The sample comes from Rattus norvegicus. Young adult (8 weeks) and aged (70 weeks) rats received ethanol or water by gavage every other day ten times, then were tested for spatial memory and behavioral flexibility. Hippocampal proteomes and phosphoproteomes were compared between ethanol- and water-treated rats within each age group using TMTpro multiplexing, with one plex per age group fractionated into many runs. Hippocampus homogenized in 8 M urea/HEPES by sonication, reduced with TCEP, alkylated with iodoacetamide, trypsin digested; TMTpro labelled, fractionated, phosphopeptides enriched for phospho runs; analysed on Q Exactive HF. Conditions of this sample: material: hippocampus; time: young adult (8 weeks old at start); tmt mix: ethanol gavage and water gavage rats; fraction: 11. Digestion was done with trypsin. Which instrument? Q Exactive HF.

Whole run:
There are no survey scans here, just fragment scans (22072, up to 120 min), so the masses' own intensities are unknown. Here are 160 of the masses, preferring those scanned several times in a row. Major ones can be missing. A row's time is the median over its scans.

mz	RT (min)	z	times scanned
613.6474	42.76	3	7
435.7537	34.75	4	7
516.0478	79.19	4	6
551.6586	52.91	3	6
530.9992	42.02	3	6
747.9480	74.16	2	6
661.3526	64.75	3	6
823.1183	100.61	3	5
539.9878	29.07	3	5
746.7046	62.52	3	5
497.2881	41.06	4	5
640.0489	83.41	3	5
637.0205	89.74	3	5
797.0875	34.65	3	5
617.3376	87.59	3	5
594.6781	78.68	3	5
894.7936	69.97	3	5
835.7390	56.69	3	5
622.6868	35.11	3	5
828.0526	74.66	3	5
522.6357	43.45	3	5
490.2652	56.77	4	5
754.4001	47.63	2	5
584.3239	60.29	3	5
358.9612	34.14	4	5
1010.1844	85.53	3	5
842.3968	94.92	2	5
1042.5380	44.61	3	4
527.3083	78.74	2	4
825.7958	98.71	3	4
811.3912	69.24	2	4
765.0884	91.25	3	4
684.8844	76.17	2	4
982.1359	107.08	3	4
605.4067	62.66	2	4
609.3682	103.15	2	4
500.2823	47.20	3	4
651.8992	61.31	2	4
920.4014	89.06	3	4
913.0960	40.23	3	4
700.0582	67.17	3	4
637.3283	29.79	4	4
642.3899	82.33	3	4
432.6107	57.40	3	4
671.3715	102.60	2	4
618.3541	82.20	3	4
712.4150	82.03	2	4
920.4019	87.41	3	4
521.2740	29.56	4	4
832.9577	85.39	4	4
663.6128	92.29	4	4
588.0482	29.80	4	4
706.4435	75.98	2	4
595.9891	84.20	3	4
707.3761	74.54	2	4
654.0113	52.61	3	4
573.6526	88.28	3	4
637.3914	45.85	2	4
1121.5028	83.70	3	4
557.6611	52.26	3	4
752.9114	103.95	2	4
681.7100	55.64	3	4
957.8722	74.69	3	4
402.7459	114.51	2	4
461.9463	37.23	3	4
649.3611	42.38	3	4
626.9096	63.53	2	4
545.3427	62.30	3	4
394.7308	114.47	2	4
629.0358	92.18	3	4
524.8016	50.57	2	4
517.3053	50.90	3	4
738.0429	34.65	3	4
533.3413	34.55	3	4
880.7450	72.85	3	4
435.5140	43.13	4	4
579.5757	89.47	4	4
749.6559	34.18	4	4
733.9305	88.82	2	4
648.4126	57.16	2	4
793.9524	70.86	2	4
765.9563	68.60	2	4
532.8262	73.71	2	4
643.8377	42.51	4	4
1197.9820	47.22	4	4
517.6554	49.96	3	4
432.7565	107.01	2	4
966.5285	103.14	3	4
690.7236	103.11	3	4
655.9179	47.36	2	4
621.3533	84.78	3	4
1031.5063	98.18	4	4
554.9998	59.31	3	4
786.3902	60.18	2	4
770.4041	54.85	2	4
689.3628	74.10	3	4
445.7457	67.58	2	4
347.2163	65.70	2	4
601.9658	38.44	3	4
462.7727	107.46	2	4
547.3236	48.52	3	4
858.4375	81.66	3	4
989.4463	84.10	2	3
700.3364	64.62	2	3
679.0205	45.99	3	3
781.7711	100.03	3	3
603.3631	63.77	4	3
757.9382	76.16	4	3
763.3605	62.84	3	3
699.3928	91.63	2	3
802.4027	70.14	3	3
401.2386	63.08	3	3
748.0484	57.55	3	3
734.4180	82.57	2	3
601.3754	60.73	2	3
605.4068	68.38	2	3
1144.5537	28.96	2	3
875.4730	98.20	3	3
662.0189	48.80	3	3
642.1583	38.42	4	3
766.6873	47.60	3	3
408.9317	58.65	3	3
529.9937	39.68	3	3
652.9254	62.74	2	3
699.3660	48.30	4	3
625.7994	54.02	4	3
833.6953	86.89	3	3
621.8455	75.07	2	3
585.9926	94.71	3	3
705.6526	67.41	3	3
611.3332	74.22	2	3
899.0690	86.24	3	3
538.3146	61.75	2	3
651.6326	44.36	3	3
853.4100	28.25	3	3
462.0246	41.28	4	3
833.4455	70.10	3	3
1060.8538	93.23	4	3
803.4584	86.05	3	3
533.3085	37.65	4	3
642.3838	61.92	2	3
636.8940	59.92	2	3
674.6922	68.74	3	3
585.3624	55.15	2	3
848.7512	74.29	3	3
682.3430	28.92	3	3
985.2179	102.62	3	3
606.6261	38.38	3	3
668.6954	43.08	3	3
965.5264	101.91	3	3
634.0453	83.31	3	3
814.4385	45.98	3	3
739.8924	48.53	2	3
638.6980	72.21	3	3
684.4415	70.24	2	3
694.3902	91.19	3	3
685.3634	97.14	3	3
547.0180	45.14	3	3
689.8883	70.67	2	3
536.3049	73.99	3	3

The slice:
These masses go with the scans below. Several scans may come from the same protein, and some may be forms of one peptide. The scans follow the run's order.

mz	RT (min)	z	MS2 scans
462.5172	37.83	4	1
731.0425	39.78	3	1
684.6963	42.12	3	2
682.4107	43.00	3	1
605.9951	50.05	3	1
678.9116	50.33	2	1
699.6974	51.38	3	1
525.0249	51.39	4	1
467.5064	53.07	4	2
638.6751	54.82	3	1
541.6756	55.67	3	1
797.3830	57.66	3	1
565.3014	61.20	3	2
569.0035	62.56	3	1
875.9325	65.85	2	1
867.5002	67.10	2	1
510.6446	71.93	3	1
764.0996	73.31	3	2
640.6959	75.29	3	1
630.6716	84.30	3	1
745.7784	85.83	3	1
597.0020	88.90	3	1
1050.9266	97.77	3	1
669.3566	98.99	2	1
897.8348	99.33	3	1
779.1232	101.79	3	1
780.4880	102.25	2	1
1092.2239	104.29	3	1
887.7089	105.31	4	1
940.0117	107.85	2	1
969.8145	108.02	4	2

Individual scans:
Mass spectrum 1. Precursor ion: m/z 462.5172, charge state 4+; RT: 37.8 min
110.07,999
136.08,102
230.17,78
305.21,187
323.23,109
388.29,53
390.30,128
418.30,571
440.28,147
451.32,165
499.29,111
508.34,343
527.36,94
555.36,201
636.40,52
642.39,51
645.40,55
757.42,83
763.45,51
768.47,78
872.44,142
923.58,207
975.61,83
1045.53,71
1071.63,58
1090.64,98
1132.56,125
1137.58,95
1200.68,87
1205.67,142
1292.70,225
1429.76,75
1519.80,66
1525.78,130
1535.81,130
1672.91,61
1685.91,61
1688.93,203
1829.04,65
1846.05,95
Peptide matches:
- (tmtpro)-HIVNVC(cam)PSAGGK(tmtpro) (70%)
- something else (30%)
Protein: RCG60066 (rCG_60066, A6HR08), if the peptide is right
Marked peaks: 451.32 (y1); 508.34 (y2); 636.40 (y4); 1292.70 (y10); 555.36 (b2); 768.47 (b4); 527.36 (a2); 110.07 (immonium H); 305.21 (intact tag)

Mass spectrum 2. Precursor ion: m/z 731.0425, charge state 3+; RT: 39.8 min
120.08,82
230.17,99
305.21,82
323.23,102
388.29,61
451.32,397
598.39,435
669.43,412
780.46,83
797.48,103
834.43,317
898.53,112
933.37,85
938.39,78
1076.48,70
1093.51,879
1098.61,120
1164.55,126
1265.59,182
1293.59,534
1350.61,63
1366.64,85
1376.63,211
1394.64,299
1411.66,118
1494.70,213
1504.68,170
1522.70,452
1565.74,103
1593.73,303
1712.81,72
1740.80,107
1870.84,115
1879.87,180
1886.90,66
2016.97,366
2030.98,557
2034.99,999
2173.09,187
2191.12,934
Peptide matches:
- (tmtpro)-EREDSGDAETQAFK(tmtpro) (99%)
Protein: Bromodomain containing 7 (Brd7, A0A0G2JTM7)
Marked peaks: 451.32 (y1); 598.39 (y2); 669.43 (y3); 797.48 (y4); 898.53 (y5); 1098.61 (y7); 834.43 (b4); 1093.51 (b7); 1164.55 (b8); 1293.59 (b9); 1394.64 (b10); 1522.70 (b11); 1593.73 (b12); 1740.80 (b13); 780.46 (y4-17); 1076.48 (b7-17); 1376.63 (b10-18); 1504.68 (b11-18); 1265.59 (a9); 1366.64 (a10); 1494.70 (a11); 1565.74 (a12); 1712.81 (a13); 2191.12 (precursor); 120.08 (immonium F); 305.21 (intact tag)

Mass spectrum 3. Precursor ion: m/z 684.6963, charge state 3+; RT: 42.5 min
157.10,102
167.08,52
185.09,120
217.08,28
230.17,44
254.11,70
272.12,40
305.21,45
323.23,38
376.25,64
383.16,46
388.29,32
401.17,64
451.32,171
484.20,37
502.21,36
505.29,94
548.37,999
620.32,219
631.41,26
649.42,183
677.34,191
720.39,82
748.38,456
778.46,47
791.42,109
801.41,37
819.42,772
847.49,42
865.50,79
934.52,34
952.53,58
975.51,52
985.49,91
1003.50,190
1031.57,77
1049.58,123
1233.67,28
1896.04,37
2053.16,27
Peptide matches:
- (tmtpro)-AEDGAAPSPSSETPK(tmtpro) (99%)
Protein: Myristoylated alanine-rich C-kinase substrate (Marcks, P30009)
Marked peaks: 451.32 (y1); 548.37 (y2); 649.42 (y3); 778.46 (y4); 865.50 (y5); 952.53 (y6); 1049.58 (y7); 1233.67 (y9); 376.25 (b1); 505.29 (b2); 620.32 (b3); 677.34 (b4); 748.38 (b5); 819.42 (b6); 1003.50 (b8); 631.41 (y3-18); 847.49 (y5-18); 934.52 (y6-18); 1031.57 (y7-18); 801.41 (b6-18); 985.49 (b8-18); 720.39 (a5); 791.42 (a6); 975.51 (a8); 157.10 (int. PS-28); 167.08 (int. PS-18); 185.09 (int. PS); 217.08 (int. SE); 254.11 (int. SPS-18); 272.12 (int. SPS); 401.17 (int. PSSE); 502.21 (int. PSSET); 305.21 (intact tag)

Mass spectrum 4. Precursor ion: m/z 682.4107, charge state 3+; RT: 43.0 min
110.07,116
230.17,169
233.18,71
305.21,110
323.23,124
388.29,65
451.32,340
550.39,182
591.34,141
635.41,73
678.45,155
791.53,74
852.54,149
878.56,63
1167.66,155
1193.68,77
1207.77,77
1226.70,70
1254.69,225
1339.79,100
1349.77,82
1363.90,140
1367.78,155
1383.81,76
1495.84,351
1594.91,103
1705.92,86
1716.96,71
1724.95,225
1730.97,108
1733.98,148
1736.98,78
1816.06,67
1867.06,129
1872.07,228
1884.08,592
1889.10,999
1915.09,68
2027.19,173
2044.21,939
Peptide matches:
- (tmtpro)-K(tmtpro)DNSNSLQVK(tmtpro) (99%)
Protein: RAS guanyl-releasing protein 2 (Rasgrp2, P0C643)
Marked peaks: 451.32 (y1); 550.39 (y2); 678.45 (y3); 791.53 (y4); 878.56 (y5); 1193.68 (y8); 852.54 (b2); 1167.66 (b5); 1254.69 (b6); 1367.78 (b7); 1495.84 (b8); 1594.91 (b9); 1349.77 (b7-18); 1226.70 (a6); 1339.79 (a7); 305.21 (intact tag)

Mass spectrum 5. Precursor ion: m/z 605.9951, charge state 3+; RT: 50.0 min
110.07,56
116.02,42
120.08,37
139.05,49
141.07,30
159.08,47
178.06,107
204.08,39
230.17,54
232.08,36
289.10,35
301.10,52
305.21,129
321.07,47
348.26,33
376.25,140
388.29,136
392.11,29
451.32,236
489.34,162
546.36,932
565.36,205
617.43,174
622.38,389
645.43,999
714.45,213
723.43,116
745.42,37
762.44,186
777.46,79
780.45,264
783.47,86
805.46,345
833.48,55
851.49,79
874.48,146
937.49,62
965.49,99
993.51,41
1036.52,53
Peptide matches:
- (tmtpro)-ALGVC(cam)C(cam)AGTGNK(tmtpro) (99%)
Protein: 26S proteasome non-ATPase regulatory subunit 1 (Psmd1, O88761)
Marked peaks: 451.32 (y1); 565.36 (y2); 622.38 (y3); 723.43 (y4); 780.45 (y5); 851.49 (y6); 376.25 (b1); 489.34 (b2); 546.36 (b3); 645.43 (b4); 805.46 (b5); 965.49 (b6); 1036.52 (b7); 762.44 (y5-18); 833.48 (y6-18); 993.51 (y7-18); 348.26 (a1); 617.43 (a4); 777.46 (a5); 937.49 (a6); 141.07 (int. GT-18); 159.08 (int. GT); 204.08 (int. C(cam)A-28); 232.08 (int. C(cam)A); 289.10 (int. C(cam)AG); 321.07 (int. C(cam)C(cam)); 392.11 (int. C(cam)C(cam)A); 305.21 (intact tag)

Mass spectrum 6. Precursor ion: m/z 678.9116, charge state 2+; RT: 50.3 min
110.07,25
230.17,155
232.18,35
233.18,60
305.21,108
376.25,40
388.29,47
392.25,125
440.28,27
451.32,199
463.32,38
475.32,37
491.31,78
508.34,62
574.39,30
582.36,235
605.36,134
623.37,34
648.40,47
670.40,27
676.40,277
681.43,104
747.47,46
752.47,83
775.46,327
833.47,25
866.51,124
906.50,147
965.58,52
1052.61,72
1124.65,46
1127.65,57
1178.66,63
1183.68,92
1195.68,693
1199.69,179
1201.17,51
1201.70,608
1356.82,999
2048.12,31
Peptide matches:
- (tmtpro)-SVNAVMK(tmtpro) (99%)
Protein: T-complex protein 1 subunit delta (Cct4, Q7TPB1)
Marked peaks: 451.32 (y1); 582.36 (y2); 681.43 (y3); 752.47 (y4); 866.51 (y5); 965.58 (y6); 392.25 (b1); 491.31 (b2); 605.36 (b3); 676.40 (b4); 775.46 (b5); 906.50 (b6); 463.32 (a2); 648.40 (a4); 747.47 (a5); 670.40 (precursor-17(2+)); 1356.82 (precursor); 305.21 (intact tag)

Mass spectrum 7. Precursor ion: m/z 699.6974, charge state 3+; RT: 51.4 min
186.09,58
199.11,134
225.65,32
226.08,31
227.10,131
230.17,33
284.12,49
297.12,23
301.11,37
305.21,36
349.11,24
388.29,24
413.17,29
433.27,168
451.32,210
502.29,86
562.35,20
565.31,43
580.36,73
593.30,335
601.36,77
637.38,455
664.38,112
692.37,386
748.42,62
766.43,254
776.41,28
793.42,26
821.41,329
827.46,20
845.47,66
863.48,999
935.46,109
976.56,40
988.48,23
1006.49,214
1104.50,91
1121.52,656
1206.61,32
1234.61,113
Peptide matches:
- (tmtpro)-QC(cam)VENADLPEGEK(tmtpro) (99%)
Protein: 26S proteasome non-ATPase regulatory subunit 1 (Psmd1, O88761)
Marked peaks: 451.32 (y1); 580.36 (y2); 637.38 (y3); 766.43 (y4); 863.48 (y5); 976.56 (y6); 433.27 (b1); 593.30 (b2); 692.37 (b3); 821.41 (b4); 935.46 (b5); 1006.49 (b6); 1121.52 (b7); 1234.61 (b8); 562.35 (y2-18); 748.42 (y4-18); 845.47 (y5-18); 988.48 (b6-18); 1104.50 (b7-17); 565.31 (a2); 664.38 (a3); 793.42 (a4); 1206.61 (a8); 186.09 (int. NA); 199.11 (int. PE-28); 227.10 (int. PE); 284.12 (int. PEG); 301.11 (int. NAD); 413.17 (int. PEGE); 305.21 (intact tag)

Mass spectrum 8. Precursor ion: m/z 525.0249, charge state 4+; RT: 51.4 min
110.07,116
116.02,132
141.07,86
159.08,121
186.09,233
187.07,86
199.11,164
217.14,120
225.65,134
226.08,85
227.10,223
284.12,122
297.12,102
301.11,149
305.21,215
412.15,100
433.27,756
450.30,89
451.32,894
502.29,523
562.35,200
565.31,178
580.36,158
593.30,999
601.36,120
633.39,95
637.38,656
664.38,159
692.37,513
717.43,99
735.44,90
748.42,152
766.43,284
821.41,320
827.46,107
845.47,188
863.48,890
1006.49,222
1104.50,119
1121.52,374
Same neutral mass as scan 7, at another charge and at about the same time. Shared peaks include that scan's b4, b6, b7, y1, y2, y3, y4 and y5.
Peptide matches:
- (tmtpro)-QC(cam)VENADLPEGEK(tmtpro) (99%)
Protein: 26S proteasome non-ATPase regulatory subunit 1 (Psmd1, O88761)
Marked peaks: 451.32 (y1); 580.36 (y2); 637.38 (y3); 766.43 (y4); 863.48 (y5); 433.27 (b1); 593.30 (b2); 692.37 (b3); 821.41 (b4); 1006.49 (b6); 1121.52 (b7); 562.35 (y2-18); 748.42 (y4-18); 845.47 (y5-18); 1104.50 (b7-17); 565.31 (a2); 664.38 (a3); 159.08 (int. AD-28); 186.09 (int. NA); 187.07 (int. AD); 199.11 (int. PE-28); 227.10 (int. PE); 284.12 (int. PEG); 301.11 (int. NAD); 305.21 (intact tag)

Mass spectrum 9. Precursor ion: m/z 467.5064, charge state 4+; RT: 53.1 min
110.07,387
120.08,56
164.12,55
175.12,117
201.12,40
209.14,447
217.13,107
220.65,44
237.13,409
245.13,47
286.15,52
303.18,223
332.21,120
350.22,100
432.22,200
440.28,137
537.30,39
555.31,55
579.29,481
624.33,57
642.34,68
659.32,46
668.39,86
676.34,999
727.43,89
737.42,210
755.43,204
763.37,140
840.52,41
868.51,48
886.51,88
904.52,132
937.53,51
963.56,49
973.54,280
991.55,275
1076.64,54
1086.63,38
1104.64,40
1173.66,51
Peptide matches:
- (tmtpro)-HVISYSLSPFEQR (99%)
Protein: Cytochrome b-c1 complex subunit 8 (Uqcrq, Q7TQ16)
Marked peaks: 175.12 (y1); 303.18 (y2); 432.22 (y3); 579.29 (y4); 676.34 (y5); 763.37 (y6); 904.52 (b5); 991.55 (b6); 1104.64 (b7); 286.15 (y2-17); 659.32 (y5-17); 886.51 (b5-18); 973.54 (b6-18); 1086.63 (b7-18); 1173.66 (b8-18); 963.56 (a6); 1076.64 (a7); 201.12 (int. IS); 217.13 (int. PF-28); 245.13 (int. PF); 110.07 (immonium H); 120.08 (immonium F)

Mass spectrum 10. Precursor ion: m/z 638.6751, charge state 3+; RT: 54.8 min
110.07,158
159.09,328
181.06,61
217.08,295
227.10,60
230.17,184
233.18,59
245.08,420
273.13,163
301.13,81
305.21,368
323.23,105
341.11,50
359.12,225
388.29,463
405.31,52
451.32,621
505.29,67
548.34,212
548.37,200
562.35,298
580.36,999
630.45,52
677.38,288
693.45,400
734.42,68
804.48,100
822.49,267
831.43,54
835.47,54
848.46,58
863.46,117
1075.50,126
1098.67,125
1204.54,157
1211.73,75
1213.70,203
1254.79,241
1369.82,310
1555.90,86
Peptide matches:
- DENWDK(tmtpro)EIEK(tmtpro) (99%)
Protein: Synapse-associated protein 1 (Syap1, A6K2N4)
Marked peaks: 451.32 (y1); 580.36 (y2); 693.45 (y3); 822.49 (y4); 1254.79 (y5); 1369.82 (y6); 1555.90 (y7); 835.47 (y8(2+)); 245.08 (b2); 359.12 (b3); 562.35 (y2-18); 804.48 (y4-18); 341.11 (b3-18); 1075.50 (b6-17); 1204.54 (b7-17); 217.08 (a2); 273.13 (int. NW-28); 301.13 (int. NW); 548.34 (int. DK(tmtpro)); 677.38 (int. DK(tmtpro)E); 734.42 (int. WDK(tmtpro)); 848.46 (int. NWDK(tmtpro)); 863.46 (int. WDK(tmtpro)E); 159.09 (immonium W); 305.21 (intact tag)

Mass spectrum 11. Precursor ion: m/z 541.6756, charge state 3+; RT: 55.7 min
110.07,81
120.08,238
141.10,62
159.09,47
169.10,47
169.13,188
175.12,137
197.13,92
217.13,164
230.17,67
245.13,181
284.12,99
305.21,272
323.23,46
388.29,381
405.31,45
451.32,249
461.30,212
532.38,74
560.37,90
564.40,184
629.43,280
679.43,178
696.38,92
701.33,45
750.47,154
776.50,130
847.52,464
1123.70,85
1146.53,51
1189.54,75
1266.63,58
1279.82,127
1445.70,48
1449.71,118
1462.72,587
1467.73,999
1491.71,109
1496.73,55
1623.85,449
Peptide matches:
- FPVK(tmtpro)PADLK(tmtpro) (99%)
Protein: Cullin-4B (Cul4b, A6JMK5)
Marked peaks: 451.32 (y1); 564.40 (y2); 679.43 (y3); 750.47 (y4); 847.52 (y5); 1279.82 (y6); 245.13 (b2); 776.50 (b4); 217.13 (a2); 284.12 (int. PAD); 629.43 (int. PVK(tmtpro)); 120.08 (immonium F); 305.21 (intact tag)

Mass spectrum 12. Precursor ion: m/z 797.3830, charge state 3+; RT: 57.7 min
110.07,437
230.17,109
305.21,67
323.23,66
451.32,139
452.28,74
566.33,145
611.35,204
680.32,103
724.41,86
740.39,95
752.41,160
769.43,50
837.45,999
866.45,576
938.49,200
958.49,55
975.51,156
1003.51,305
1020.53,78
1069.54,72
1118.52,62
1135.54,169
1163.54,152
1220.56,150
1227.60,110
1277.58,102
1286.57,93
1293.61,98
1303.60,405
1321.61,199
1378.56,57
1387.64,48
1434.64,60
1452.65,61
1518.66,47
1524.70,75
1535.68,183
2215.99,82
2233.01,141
Peptide matches:
- (tmtpro)-FNWNHC(cam)GTMTPEC(cam)K(tmtpro) (99%)
Protein: Folate receptor 1 (Adult), isoform CRA_b (Folr1, A6I6X2)
Marked peaks: 451.32 (y1); 611.35 (y2); 740.39 (y3); 837.45 (y4); 938.49 (y5); 1069.54 (y6); 1227.60 (y8); 1387.64 (y9); 1524.70 (y10); 452.28 (b1); 566.33 (b2); 752.41 (b3); 866.45 (b4); 1003.51 (b5); 1163.54 (b6); 1220.56 (b7); 1321.61 (b8); 1452.65 (b9); 1303.60 (b8-18); 1434.64 (b9-18); 1535.68 (b10-18); 724.41 (a3); 975.51 (a5); 1135.54 (a6); 1293.61 (a8); 110.07 (immonium H); 305.21 (intact tag)

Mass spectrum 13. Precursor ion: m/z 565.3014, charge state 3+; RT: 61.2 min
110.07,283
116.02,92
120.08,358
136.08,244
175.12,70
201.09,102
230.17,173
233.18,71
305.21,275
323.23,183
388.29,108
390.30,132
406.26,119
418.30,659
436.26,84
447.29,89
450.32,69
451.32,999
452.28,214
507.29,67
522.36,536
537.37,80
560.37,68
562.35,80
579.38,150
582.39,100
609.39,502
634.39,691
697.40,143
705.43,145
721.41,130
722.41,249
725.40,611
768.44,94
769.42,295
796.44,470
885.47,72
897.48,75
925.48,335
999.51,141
Peptide matches:
- (tmtpro)-IFC(cam)AEC(cam)SAK(tmtpro) (99%)
Protein: Early endosome antigen 1 (Eea1, A0A8I6AIN6)
Marked peaks: 451.32 (y1); 522.36 (y2); 609.39 (y3); 769.42 (y4); 418.30 (b1); 725.40 (b3); 796.44 (b4); 925.48 (b5); 390.30 (a1); 537.37 (a2); 697.40 (a3); 768.44 (a4); 897.48 (a5); 201.09 (int. AE); 120.08 (immonium F); 305.21 (intact tag)

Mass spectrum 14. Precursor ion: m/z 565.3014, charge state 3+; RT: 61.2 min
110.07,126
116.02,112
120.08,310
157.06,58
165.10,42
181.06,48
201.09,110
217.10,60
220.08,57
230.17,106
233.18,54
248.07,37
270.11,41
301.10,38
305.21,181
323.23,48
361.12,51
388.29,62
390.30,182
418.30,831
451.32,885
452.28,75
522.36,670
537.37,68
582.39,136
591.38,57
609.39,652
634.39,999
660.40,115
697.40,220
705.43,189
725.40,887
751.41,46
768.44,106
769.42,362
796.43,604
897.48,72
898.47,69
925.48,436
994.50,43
Same precursor as scan 13 and at about the same time. Shared peaks include scan 13's b1, b3, b4, b5, y1, y2, y3 and y4.
Peptide matches:
- (tmtpro)-IFC(cam)AEC(cam)SAK(tmtpro) (99%)
Protein: Early endosome antigen 1 (Eea1, A0A8I6AIN6)
Marked peaks: 451.32 (y1); 522.36 (y2); 609.39 (y3); 769.42 (y4); 898.47 (y5); 418.30 (b1); 725.40 (b3); 796.43 (b4); 925.48 (b5); 591.38 (y3-18); 751.41 (y4-18); 390.30 (a1); 537.37 (a2); 697.40 (a3); 768.44 (a4); 897.48 (a5); 201.09 (int. AE); 220.08 (int. C(cam)S-28); 248.07 (int. C(cam)S); 361.12 (int. C(cam)AE); 120.08 (immonium F); 305.21 (intact tag)

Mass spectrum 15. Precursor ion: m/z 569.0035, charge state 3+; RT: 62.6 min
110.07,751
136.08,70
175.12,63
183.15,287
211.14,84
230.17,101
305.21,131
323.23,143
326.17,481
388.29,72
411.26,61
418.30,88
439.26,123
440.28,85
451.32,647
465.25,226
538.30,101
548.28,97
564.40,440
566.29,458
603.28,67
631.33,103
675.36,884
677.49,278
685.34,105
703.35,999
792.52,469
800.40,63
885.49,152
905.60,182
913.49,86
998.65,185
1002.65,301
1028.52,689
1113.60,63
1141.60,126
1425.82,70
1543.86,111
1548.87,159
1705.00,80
Peptide matches:
- (tmtpro)-C(cam)THPLDLLK(tmtpro) (99%)
Protein: Mitochondrial dicarboxylate carrier (Slc25a10, O89035)
Marked peaks: 451.32 (y1); 564.40 (y2); 677.49 (y3); 792.52 (y4); 905.60 (y5); 1002.65 (y6); 465.25 (b1); 566.29 (b2); 703.35 (b3); 800.40 (b4); 913.49 (b5); 1028.52 (b6); 1141.60 (b7); 548.28 (b2-18); 685.34 (b3-18); 538.30 (a2); 675.36 (a3); 885.49 (a5); 1113.60 (a7); 1705.00 (precursor); 183.15 (int. PL-28); 211.14 (int. PL); 326.17 (int. PLD); 439.26 (int. PLDL); 110.07 (immonium H); 305.21 (intact tag)

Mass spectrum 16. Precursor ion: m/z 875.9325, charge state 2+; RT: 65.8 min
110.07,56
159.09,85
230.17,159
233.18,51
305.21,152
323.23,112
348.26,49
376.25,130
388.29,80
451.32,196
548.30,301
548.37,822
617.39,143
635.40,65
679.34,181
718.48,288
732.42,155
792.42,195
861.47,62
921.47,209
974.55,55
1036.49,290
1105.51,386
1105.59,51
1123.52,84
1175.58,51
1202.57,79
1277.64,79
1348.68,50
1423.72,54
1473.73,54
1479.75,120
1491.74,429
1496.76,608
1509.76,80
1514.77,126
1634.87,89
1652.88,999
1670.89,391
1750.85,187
Peptide matches:
- (tmtpro)-AGDMLEDS(ph)PK(tmtpro) (99%)
Protein: Hepatoma-derived growth factor (Hdgf, Q8VHK7)
Marked peaks: 451.32 (y1); 548.37 (y2); 376.25 (b1); 548.30 (b3); 679.34 (b4); 792.42 (b5); 921.47 (b6); 1036.49 (b7); 617.39 (y3-98); 732.42 (y4-98); 861.47 (y5-98); 974.55 (y6-98); 1105.59 (y7-98); 1277.64 (y9-98); 1105.51 (b8-98); 1202.57 (b9-98); 348.26 (a1); 1750.85 (precursor); 305.21 (intact tag)

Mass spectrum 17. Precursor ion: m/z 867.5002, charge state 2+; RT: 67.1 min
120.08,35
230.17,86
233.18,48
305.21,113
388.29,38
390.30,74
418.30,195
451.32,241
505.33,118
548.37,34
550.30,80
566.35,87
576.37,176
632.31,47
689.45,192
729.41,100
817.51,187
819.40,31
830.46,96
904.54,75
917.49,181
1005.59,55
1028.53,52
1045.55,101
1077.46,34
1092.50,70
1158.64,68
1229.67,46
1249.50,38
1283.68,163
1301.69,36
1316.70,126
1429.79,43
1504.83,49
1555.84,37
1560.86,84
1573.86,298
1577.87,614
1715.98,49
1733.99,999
Peptide matches:
- (tmtpro)-LSALQSTYDK(tmtpro) (99%)
Protein: Early endosome antigen 1 (Eea1, A0A8I6AIN6)
Marked peaks: 451.32 (y1); 566.35 (y2); 729.41 (y3); 830.46 (y4); 917.49 (y5); 1045.55 (y6); 1158.64 (y7); 1229.67 (y8); 1316.70 (y9); 418.30 (b1); 505.33 (b2); 576.37 (b3); 689.45 (b4); 817.51 (b5); 904.54 (b6); 1005.59 (b7); 1283.68 (b9); 1028.53 (y6-17); 390.30 (a1); 548.37 (a3); 1733.99 (precursor); 305.21 (intact tag)
Further peaks fit a co-eluting peptide: (tmtpro)-NMPGDSADLFGDGSGEDGSAANGR/3 at m/z 867.72, with 550.30 (b2); 632.31 (y7); 819.40 (b5); 1077.46 (y12); 1092.50 (b8); 1249.50 (y14)

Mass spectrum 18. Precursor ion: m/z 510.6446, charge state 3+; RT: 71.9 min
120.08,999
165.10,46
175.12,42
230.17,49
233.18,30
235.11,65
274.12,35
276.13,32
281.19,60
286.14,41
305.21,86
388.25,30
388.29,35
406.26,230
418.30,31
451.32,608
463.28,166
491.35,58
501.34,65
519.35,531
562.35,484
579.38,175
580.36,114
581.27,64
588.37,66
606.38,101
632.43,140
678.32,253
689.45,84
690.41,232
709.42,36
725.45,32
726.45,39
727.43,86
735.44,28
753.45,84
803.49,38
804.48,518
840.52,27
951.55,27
Peptide matches:
- (tmtpro)-TIIGDFQK(tmtpro) (99%)
Protein: Synapse-associated protein 1 (Syap1, A6K2N4)
Marked peaks: 451.32 (y1); 579.38 (y2); 726.45 (y3); 406.26 (b1); 519.35 (b2); 632.43 (b3); 689.45 (b4); 804.48 (b5); 951.55 (b6); 562.35 (y2-17); 709.42 (y3-17); 501.34 (b2-18); 491.35 (a2); 276.13 (int. FQ); 286.14 (int. IGD); 120.08 (immonium F); 305.21 (intact tag)

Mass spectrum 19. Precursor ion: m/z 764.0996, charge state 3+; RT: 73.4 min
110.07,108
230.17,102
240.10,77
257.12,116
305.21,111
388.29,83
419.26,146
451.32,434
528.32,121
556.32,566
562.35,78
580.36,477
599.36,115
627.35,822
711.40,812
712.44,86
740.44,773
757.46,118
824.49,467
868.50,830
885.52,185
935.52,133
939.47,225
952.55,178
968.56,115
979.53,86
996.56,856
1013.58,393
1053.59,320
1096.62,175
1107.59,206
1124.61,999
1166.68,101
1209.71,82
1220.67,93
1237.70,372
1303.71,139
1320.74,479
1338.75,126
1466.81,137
Peptide matches:
- (tmtpro)-NHALQQQLTQLMEK(tmtpro) (99%)
Protein: Early endosome antigen 1 (Eea1, A0A8I6AIN6)
Marked peaks: 451.32 (y1); 580.36 (y2); 711.40 (y3); 824.49 (y4); 952.55 (y5); 1053.59 (y6); 1166.68 (y7); 419.26 (b1); 556.32 (b2); 627.35 (b3); 740.44 (b4); 868.50 (b5); 996.56 (b6); 1124.61 (b7); 1237.70 (b8); 1338.75 (b9); 1466.81 (b10); 562.35 (y2-18); 935.52 (y5-17); 979.53 (b6-17); 1107.59 (b7-17); 1220.67 (b8-17); 1320.74 (b9-18); 528.32 (a2); 599.36 (a3); 712.44 (a4); 968.56 (a6); 1096.62 (a7); 1209.71 (a8); 257.12 (int. QQ); 110.07 (immonium H); 305.21 (intact tag)

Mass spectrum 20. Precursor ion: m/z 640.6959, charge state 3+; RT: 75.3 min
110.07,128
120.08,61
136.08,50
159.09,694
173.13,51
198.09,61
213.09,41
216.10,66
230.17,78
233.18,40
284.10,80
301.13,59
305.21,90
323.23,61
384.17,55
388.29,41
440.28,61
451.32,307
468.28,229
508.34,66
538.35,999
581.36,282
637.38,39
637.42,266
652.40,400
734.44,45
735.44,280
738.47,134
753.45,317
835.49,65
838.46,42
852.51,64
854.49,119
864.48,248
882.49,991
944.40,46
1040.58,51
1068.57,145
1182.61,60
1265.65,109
Peptide matches:
- (tmtpro)-YLATEWNTVSK(tmtpro) (99%)
Protein: Lysophosphatidic acid receptor 1 (Lpar1, P61794)
Marked peaks: 451.32 (y1); 538.35 (y2); 637.42 (y3); 738.47 (y4); 852.51 (y5); 468.28 (b1); 581.36 (b2); 652.40 (b3); 753.45 (b4); 882.49 (b5); 1068.57 (b6); 1182.61 (b7); 835.49 (y5-17); 735.44 (b4-18); 864.48 (b5-18); 1265.65 (b8-18); 440.28 (a1); 854.49 (a5); 1040.58 (a6); 198.09 (int. NT-18); 216.10 (int. NT); 301.13 (int. WN); 136.08 (immonium Y); 159.09 (immonium W); 305.21 (intact tag)

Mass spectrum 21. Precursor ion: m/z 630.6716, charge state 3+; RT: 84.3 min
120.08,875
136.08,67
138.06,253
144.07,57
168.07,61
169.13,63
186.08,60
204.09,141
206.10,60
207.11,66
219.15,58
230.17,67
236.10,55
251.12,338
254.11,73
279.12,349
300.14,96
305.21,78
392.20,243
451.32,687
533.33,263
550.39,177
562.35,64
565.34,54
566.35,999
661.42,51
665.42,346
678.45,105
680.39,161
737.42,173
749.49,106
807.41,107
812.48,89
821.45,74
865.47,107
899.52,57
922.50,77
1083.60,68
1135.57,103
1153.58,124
Peptide matches:
- MFLITNSPSSFVDK(tmtpro) (99%)
Protein: 5'-nucleotidase domain containing 3 (Nt5dc3, D3ZAI6)
Marked peaks: 451.32 (y1); 566.35 (y2); 665.42 (y3); 812.48 (y4); 899.52 (y5); 1083.60 (y7); 279.12 (b2); 392.20 (b3); 807.41 (b7); 251.12 (a2); 120.08 (immonium F); 305.21 (intact tag)

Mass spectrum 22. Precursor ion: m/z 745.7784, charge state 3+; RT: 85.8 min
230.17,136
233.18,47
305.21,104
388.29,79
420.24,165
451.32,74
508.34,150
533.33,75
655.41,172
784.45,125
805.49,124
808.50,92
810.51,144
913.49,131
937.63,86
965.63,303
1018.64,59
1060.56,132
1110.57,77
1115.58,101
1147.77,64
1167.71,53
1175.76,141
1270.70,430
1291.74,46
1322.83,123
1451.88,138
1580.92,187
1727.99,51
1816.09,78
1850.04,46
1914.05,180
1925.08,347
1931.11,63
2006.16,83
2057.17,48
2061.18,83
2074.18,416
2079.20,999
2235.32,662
Peptide matches:
- (tmtpro)-DLK(tmtpro)PLFEEFGK(tmtpro) (99%)
Protein: CUGBP Elav-like family member 4 (Celf4, A0A8I5ZKE7)
Marked peaks: 451.32 (y1); 508.34 (y2); 655.41 (y3); 784.45 (y4); 913.49 (y5); 1060.56 (y6); 1270.70 (y8); 1816.09 (y10); 420.24 (b1); 533.33 (b2); 965.63 (b3); 1175.76 (b5); 1322.83 (b6); 1451.88 (b7); 1580.92 (b8); 1727.99 (b9); 937.63 (a3); 1147.77 (a5); 2235.32 (precursor); 305.21 (intact tag)

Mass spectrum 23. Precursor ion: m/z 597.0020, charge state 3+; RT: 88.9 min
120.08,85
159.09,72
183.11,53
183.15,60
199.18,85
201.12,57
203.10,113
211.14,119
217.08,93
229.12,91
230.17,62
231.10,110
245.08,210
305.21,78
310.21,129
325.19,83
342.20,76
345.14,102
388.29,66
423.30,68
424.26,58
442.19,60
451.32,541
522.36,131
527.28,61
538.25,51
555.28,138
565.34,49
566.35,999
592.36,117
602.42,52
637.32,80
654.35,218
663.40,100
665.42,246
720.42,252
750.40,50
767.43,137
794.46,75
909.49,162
Peptide matches:
- TENPLVLIDEVDK(tmtpro) (99%)
Protein: Lon protease homolog, mitochondrial (Lonp1, Q924S5)
Marked peaks: 451.32 (y1); 566.35 (y2); 665.42 (y3); 794.46 (y4); 909.49 (y5); 231.10 (b2); 345.14 (b3); 442.19 (b4); 555.28 (b5); 654.35 (b6); 767.43 (b7); 538.25 (b5-17); 637.32 (b6-17); 750.40 (b7-17); 203.10 (a2); 527.28 (a5); 183.15 (int. PL-28); 201.12 (int. ID-28); 211.14 (int. PL); 217.08 (int. DE-28); 229.12 (int. ID); 245.08 (int. DE); 310.21 (int. PLV); 325.19 (int. NPL); 342.20 (int. LID); 423.30 (int. PLVL); 424.26 (int. NPLV); 305.21 (intact tag)

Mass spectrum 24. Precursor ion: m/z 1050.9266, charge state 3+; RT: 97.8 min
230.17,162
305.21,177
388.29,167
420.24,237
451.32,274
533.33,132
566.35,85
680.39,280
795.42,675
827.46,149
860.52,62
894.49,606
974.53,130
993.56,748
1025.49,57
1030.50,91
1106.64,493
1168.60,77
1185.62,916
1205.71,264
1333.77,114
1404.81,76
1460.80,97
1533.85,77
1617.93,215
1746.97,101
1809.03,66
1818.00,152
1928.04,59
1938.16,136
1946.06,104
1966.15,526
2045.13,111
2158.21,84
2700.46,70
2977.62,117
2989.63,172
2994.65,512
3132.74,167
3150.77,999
Peptide matches:
- (tmtpro)-DLFDVVIVQAEK(tmtpro)PNFFNDK(tmtpro) (99%)
Protein: 5'-nucleotidase domain containing 3 (Nt5dc3, D3ZAI6)
Marked peaks: 451.32 (y1); 566.35 (y2); 827.46 (y4); 974.53 (y5); 1185.62 (y7); 1617.93 (y8); 1746.97 (y9); 1818.00 (y10); 1946.06 (y11); 2045.13 (y12); 2158.21 (y13); 420.24 (b1); 533.33 (b2); 680.39 (b3); 795.42 (b4); 894.49 (b5); 993.56 (b6); 1106.64 (b7); 1205.71 (b8); 1333.77 (b9); 1404.81 (b10); 1533.85 (b11); 1966.15 (b12); 2700.46 (b18); 1168.60 (y7-17); 1928.04 (y11-18); 1938.16 (a12); 3150.77 (precursor); 305.21 (intact tag)

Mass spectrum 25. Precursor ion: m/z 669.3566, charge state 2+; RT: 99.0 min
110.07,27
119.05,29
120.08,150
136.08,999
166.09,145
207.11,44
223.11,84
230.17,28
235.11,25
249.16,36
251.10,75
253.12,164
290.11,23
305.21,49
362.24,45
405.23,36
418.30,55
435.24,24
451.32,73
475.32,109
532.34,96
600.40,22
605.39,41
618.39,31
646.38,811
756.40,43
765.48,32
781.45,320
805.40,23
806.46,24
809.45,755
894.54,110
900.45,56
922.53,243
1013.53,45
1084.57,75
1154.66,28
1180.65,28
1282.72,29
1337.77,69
Peptide matches:
- (tmtpro)-GLGNYLYSF (99%)
Protein: Synapse-associated protein 1 (Syap1, A6K2N4)
Marked peaks: 166.09 (y1); 253.12 (y2); 362.24 (b1); 475.32 (b2); 532.34 (b3); 646.38 (b4); 809.45 (b5); 922.53 (b6); 235.11 (y2-18); 618.39 (a4); 781.45 (a5); 894.54 (a6); 223.11 (int. YS-28); 251.10 (int. YS); 120.08 (immonium F); 136.08 (immonium Y); 305.21 (intact tag)

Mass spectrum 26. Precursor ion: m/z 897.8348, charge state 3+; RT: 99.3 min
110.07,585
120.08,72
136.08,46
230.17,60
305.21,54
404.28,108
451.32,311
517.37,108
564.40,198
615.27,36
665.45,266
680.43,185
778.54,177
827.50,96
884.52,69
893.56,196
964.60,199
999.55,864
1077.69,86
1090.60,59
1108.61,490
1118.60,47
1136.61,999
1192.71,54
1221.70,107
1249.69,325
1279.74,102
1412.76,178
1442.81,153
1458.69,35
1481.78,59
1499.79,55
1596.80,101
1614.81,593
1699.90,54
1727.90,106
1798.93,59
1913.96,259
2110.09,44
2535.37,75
Peptide matches:
- (tmtpro)-VLYFGDHIYSDLADLTLK(tmtpro) (99%)
Protein: 5'-nucleotidase domain containing 3 (Nt5dc3, D3ZAI6)
Marked peaks: 451.32 (y1); 564.40 (y2); 665.45 (y3); 778.54 (y4); 893.56 (y5); 964.60 (y6); 1077.69 (y7); 1192.71 (y8); 1279.74 (y9); 1442.81 (y10); 404.28 (b1); 517.37 (b2); 680.43 (b3); 827.50 (b4); 884.52 (b5); 999.55 (b6); 1136.61 (b7); 1249.69 (b8); 1412.76 (b9); 1499.79 (b10); 1614.81 (b11); 1727.90 (b12); 1798.93 (b13); 1913.96 (b14); 1118.60 (b7-18); 1481.78 (b10-18); 1596.80 (b11-18); 2110.09 (b16-18); 1108.61 (a7); 1221.70 (a8); 1699.90 (a12); 110.07 (immonium H); 120.08 (immonium F); 136.08 (immonium Y); 305.21 (intact tag)

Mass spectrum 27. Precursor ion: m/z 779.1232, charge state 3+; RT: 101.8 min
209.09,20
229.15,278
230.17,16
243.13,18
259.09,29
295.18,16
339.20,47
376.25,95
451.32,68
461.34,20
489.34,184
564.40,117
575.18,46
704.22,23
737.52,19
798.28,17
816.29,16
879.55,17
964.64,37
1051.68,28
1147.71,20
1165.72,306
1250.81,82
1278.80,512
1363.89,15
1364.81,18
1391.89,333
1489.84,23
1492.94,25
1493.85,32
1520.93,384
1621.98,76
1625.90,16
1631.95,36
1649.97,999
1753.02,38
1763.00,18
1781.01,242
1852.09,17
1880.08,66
Peptide matches:
- (tmtpro)-K(tmtpro)GGISNILEEMVVQPL (99%)
Protein: T-complex protein 1 subunit delta (Cct4, Q7TPB1)
Marked peaks: 229.15 (y2); 737.52 (b1); 964.64 (b4); 1051.68 (b5); 1165.72 (b6); 1278.80 (b7); 1391.89 (b8); 1520.93 (b9); 1649.97 (b10); 1781.01 (b11); 1880.08 (b12); 339.20 (y3-18); 1147.71 (b6-18); 1631.95 (b10-18); 1763.00 (b11-18); 1250.81 (a7); 1363.89 (a8); 1492.94 (a9); 1621.98 (a10); 1753.02 (a11); 1852.09 (a12); 243.13 (int. LE); 259.09 (int. EE)

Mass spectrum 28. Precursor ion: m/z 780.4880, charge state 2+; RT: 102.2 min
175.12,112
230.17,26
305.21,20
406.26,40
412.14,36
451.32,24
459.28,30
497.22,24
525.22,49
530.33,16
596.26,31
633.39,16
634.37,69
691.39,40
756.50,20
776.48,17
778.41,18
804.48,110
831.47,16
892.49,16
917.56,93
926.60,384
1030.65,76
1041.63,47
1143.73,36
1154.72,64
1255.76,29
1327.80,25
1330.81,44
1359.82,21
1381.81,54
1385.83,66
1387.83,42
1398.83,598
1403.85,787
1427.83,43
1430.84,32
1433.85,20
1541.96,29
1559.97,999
Peptide matches:
- (tmtpro)-TIDGILLLIER (99%)
Protein: Cullin-4B (Cul4b, A6JMK5)
Marked peaks: 175.12 (y1); 530.33 (y4); 756.50 (y6); 926.60 (y8); 1041.63 (y9); 1154.72 (y10); 406.26 (b1); 634.37 (b3); 691.39 (b4); 804.48 (b5); 917.56 (b6); 1030.65 (b7); 1143.73 (b8); 776.48 (a5); 1559.97 (precursor); 305.21 (intact tag)

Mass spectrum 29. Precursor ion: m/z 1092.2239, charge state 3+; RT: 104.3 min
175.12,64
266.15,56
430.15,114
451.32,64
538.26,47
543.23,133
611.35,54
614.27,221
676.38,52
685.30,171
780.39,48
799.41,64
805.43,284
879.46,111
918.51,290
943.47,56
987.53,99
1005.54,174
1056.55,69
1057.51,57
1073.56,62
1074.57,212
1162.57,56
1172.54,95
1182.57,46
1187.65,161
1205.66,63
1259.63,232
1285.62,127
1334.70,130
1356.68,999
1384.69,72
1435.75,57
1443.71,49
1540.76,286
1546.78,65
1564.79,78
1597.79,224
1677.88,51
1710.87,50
Peptide matches:
- (tmtpro)-LEEELSSLETELGPSPPAPDVLEFTDR (99%)
Protein: Vacuolar protein sorting-associated protein 51 homolog (Vps51, A6HZC7)
Marked peaks: 175.12 (y1); 538.26 (y4); 780.39 (y6); 879.46 (y7); 1162.57 (y10); 1259.63 (y11); 1356.68 (y12); 1443.71 (y13); 1540.76 (y14); 1597.79 (y15); 1710.87 (y16); 676.38 (b3); 805.43 (b4); 918.51 (b5); 1005.54 (b6); 1205.66 (b8); 1334.70 (b9); 1435.75 (b10); 1564.79 (b11); 1677.88 (b12); 987.53 (b6-18); 1074.57 (b7-18); 1187.65 (b8-18); 1546.78 (b11-18); 266.15 (int. PPA)

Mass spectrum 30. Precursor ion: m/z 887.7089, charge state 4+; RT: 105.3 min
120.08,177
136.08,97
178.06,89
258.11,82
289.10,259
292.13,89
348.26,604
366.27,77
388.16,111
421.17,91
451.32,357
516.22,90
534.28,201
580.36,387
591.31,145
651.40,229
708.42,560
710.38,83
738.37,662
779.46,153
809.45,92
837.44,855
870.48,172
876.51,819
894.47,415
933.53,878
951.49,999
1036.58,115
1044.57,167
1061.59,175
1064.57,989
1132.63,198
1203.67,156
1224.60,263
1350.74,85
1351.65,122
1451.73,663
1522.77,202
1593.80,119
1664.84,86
Peptide matches:
- (tmtpro)-GGN(deam)GFVGGLC(cam)QVAAAYQELFAAQGPAGAEK(tmtpro) (95%)
Protein: Vacuolar protein sorting-associated protein 51 homolog (Vps51, A6HZC7)
Marked peaks: 451.32 (y1); 580.36 (y2); 651.40 (y3); 708.42 (y4); 779.46 (y5); 876.51 (y6); 933.53 (y7); 1061.59 (y8); 1132.63 (y9); 1203.67 (y10); 1350.74 (y11); 534.28 (b3); 591.31 (b4); 738.37 (b5); 837.44 (b6); 894.47 (b7); 951.49 (b8); 1064.57 (b9); 1224.60 (b10); 1451.73 (b12); 1522.77 (b13); 1593.80 (b14); 1664.84 (b15); 1044.57 (y8-17); 710.38 (a5); 809.45 (a6); 1036.58 (a9); 258.11 (int. QE); 289.10 (int. C(cam)Q); 292.13 (int. YQ); 388.16 (int. C(cam)QV); 421.17 (int. YQE); 120.08 (immonium F); 136.08 (immonium Y)

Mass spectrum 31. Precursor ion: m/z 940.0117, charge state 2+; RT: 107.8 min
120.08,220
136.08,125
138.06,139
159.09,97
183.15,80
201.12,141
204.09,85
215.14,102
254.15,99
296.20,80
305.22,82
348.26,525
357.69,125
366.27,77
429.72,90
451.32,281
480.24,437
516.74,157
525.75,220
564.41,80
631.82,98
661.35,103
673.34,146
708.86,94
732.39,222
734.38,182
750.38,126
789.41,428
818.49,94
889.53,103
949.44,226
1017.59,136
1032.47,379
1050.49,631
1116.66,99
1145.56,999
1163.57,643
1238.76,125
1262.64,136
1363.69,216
Peptide matches:
- (tmtpro)-DGPSAGC(cam)TIVTALLSL (99%)
Protein: Lon protease homolog, mitochondrial (Lonp1, Q924S5)
Marked peaks: 661.35 (b4); 732.39 (b5); 789.41 (b6); 949.44 (b7); 1050.49 (b8); 1163.57 (b9); 1262.64 (b10); 1363.69 (b11); 201.12 (y2-18); 1032.47 (b8-18); 1145.56 (b9-18); 215.14 (int. TI); 305.22 (intact tag)

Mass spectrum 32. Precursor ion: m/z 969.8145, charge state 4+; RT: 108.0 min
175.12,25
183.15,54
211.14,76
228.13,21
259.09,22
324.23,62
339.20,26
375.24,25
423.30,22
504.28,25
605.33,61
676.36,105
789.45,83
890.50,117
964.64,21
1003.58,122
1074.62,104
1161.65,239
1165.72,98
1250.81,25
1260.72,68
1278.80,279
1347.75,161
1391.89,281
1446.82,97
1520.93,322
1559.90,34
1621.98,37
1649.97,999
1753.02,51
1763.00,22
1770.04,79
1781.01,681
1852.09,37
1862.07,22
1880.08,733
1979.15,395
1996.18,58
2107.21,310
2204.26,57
Against scan 27, this peptide measures about 1540.88 Da heavier. Recurring here: scan 27's b4, b6, b7, b8, b9, b10, b11 and b12. Shifted by that mass: that scan's y2 to 1770.04 (y17 here).
Peptide matches:
- (tmtpro)-K(tmtpro)GGISNILEEMVVQPLLVSVSALTLATETVR (99%)
Protein: T-complex protein 1 subunit delta (Cct4, Q7TPB1)
Marked peaks: 175.12 (y1); 375.24 (y3); 504.28 (y4); 605.33 (y5); 676.36 (y6); 789.45 (y7); 890.50 (y8); 1003.58 (y9); 1074.62 (y10); 1161.65 (y11); 1260.72 (y12); 1347.75 (y13); 1446.82 (y14); 1559.90 (y15); 1770.04 (y17); 964.64 (b4); 1165.72 (b6); 1278.80 (b7); 1391.89 (b8); 1520.93 (b9); 1649.97 (b10); 1781.01 (b11); 1880.08 (b12); 1979.15 (b13); 2107.21 (b14); 2204.26 (b15); 1753.02 (y17-17); 1763.00 (b11-18); 1862.07 (b12-18); 1250.81 (a7); 1621.98 (a10); 1852.09 (a12); 183.15 (int. PL-28); 211.14 (int. PL); 228.13 (int. NI); 259.09 (int. EE); 324.23 (int. PLL); 339.20 (int. QPL); 423.30 (int. PLLV)

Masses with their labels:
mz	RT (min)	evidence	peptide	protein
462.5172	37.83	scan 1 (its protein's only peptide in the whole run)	(tmtpro)-HIVNVC(cam)PSAGGK(tmtpro) (uncertain)	RCG60066 (A6HR08), if the peptide is right (rests on one peptide)
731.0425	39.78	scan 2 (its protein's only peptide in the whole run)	(tmtpro)-EREDSGDAETQAFK(tmtpro)	Brd7 (rests on one peptide)
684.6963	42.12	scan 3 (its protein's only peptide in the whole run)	(tmtpro)-AEDGAAPSPSSETPK(tmtpro)	Marcks (rests on one peptide)
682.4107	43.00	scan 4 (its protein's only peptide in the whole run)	(tmtpro)-K(tmtpro)DNSNSLQVK(tmtpro)	Rasgrp2 (rests on one peptide)
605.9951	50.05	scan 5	(tmtpro)-ALGVC(cam)C(cam)AGTGNK(tmtpro)	Psmd1
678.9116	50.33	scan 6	(tmtpro)-SVNAVMK(tmtpro)	Cct4
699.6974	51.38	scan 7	(tmtpro)-QC(cam)VENADLPEGEK(tmtpro)	Psmd1
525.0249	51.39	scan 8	(tmtpro)-QC(cam)VENADLPEGEK(tmtpro)	Psmd1
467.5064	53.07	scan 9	(tmtpro)-HVISYSLSPFEQR	Uqcrq
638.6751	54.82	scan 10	DENWDK(tmtpro)EIEK(tmtpro)	Syap1
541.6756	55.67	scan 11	FPVK(tmtpro)PADLK(tmtpro)	Cul4b
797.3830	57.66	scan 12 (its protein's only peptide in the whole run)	(tmtpro)-FNWNHC(cam)GTMTPEC(cam)K(tmtpro)	Folr1 (rests on one peptide)
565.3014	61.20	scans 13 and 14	(tmtpro)-IFC(cam)AEC(cam)SAK(tmtpro)	Eea1
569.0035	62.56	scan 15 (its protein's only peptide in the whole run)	(tmtpro)-C(cam)THPLDLLK(tmtpro)	Slc25a10 (rests on one peptide)
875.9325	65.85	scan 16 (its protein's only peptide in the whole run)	(tmtpro)-AGDMLEDS(ph)PK(tmtpro)	Hdgf (rests on one peptide)
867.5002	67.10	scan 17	(tmtpro)-LSALQSTYDK(tmtpro)	Eea1
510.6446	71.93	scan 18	(tmtpro)-TIIGDFQK(tmtpro)	Syap1
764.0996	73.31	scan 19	(tmtpro)-NHALQQQLTQLMEK(tmtpro)	Eea1
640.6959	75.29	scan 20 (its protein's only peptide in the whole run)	(tmtpro)-YLATEWNTVSK(tmtpro)	Lpar1 (rests on one peptide)
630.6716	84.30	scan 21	MFLITNSPSSFVDK(tmtpro)	Nt5dc3
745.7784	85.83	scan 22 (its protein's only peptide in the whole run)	(tmtpro)-DLK(tmtpro)PLFEEFGK(tmtpro)	Celf4 (rests on one peptide)
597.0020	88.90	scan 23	TENPLVLIDEVDK(tmtpro)	Lonp1
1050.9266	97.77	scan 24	(tmtpro)-DLFDVVIVQAEK(tmtpro)PNFFNDK(tmtpro)	Nt5dc3
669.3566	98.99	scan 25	(tmtpro)-GLGNYLYSF	Syap1
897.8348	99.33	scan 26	(tmtpro)-VLYFGDHIYSDLADLTLK(tmtpro)	Nt5dc3
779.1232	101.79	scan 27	(tmtpro)-K(tmtpro)GGISNILEEMVVQPL	Cct4
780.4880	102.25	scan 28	(tmtpro)-TIDGILLLIER	Cul4b
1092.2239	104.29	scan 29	(tmtpro)-LEEELSSLETELGPSPPAPDVLEFTDR	Vps51
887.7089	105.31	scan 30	(tmtpro)-GGN(deam)GFVGGLC(cam)QVAAAYQELFAAQGPAGAEK(tmtpro)	Vps51
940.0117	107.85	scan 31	(tmtpro)-DGPSAGC(cam)TIVTALLSL	Lonp1
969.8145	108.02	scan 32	(tmtpro)-K(tmtpro)GGISNILEEMVVQPLLVSVSALTLATETVR	Cct4

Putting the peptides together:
- Scans 5, 7 and 8: 2 peptides of 26S proteasome non-ATPase regulatory subunit 1 (Psmd1, O88761). These scans cover residues 111-123 and 655-666 of its 953 residues.
- Scans 6, 27 and 32: 3 peptides of T-complex protein 1 subunit delta (Cct4, Q7TPB1). These scans cover residues 187-193 and 497-527 of its 539 residues.
- Scans 10, 18 and 25: 3 peptides of Synapse-associated protein 1 (Syap1, A6K2N4). These scans cover residues 65-73, 108-115 and 346-355 of its 360 residues.
- Scans 11 and 28: 2 peptides of Cullin-4B (Cul4b, A6JMK5). These scans cover residues 404-414 and 937-945 of its 971 residues.
- Scans 13, 14, 17 and 19: 3 peptides of Early endosome antigen 1 (Eea1, A0A8I6AIN6). These scans cover residues 717-730, 1161-1170 and 1527-1535 of its 1558 residues.
- Scans 21, 24 and 26: 3 peptides of 5'-nucleotidase domain containing 3 (Nt5dc3, D3ZAI6). These scans cover residues 293-306, 318-336 and 382-399 of its 546 residues.
- Scans 23 and 31: 2 peptides of Lon protease homolog, mitochondrial (Lonp1, Q924S5). These scans cover residues 572-584 and 842-857 of its 950 residues.
- Scans 29 and 30: 2 peptides of Vacuolar protein sorting-associated protein 51 homolog (Vps51, A6HZC7). These scans cover residues 280-336 of its 782 residues.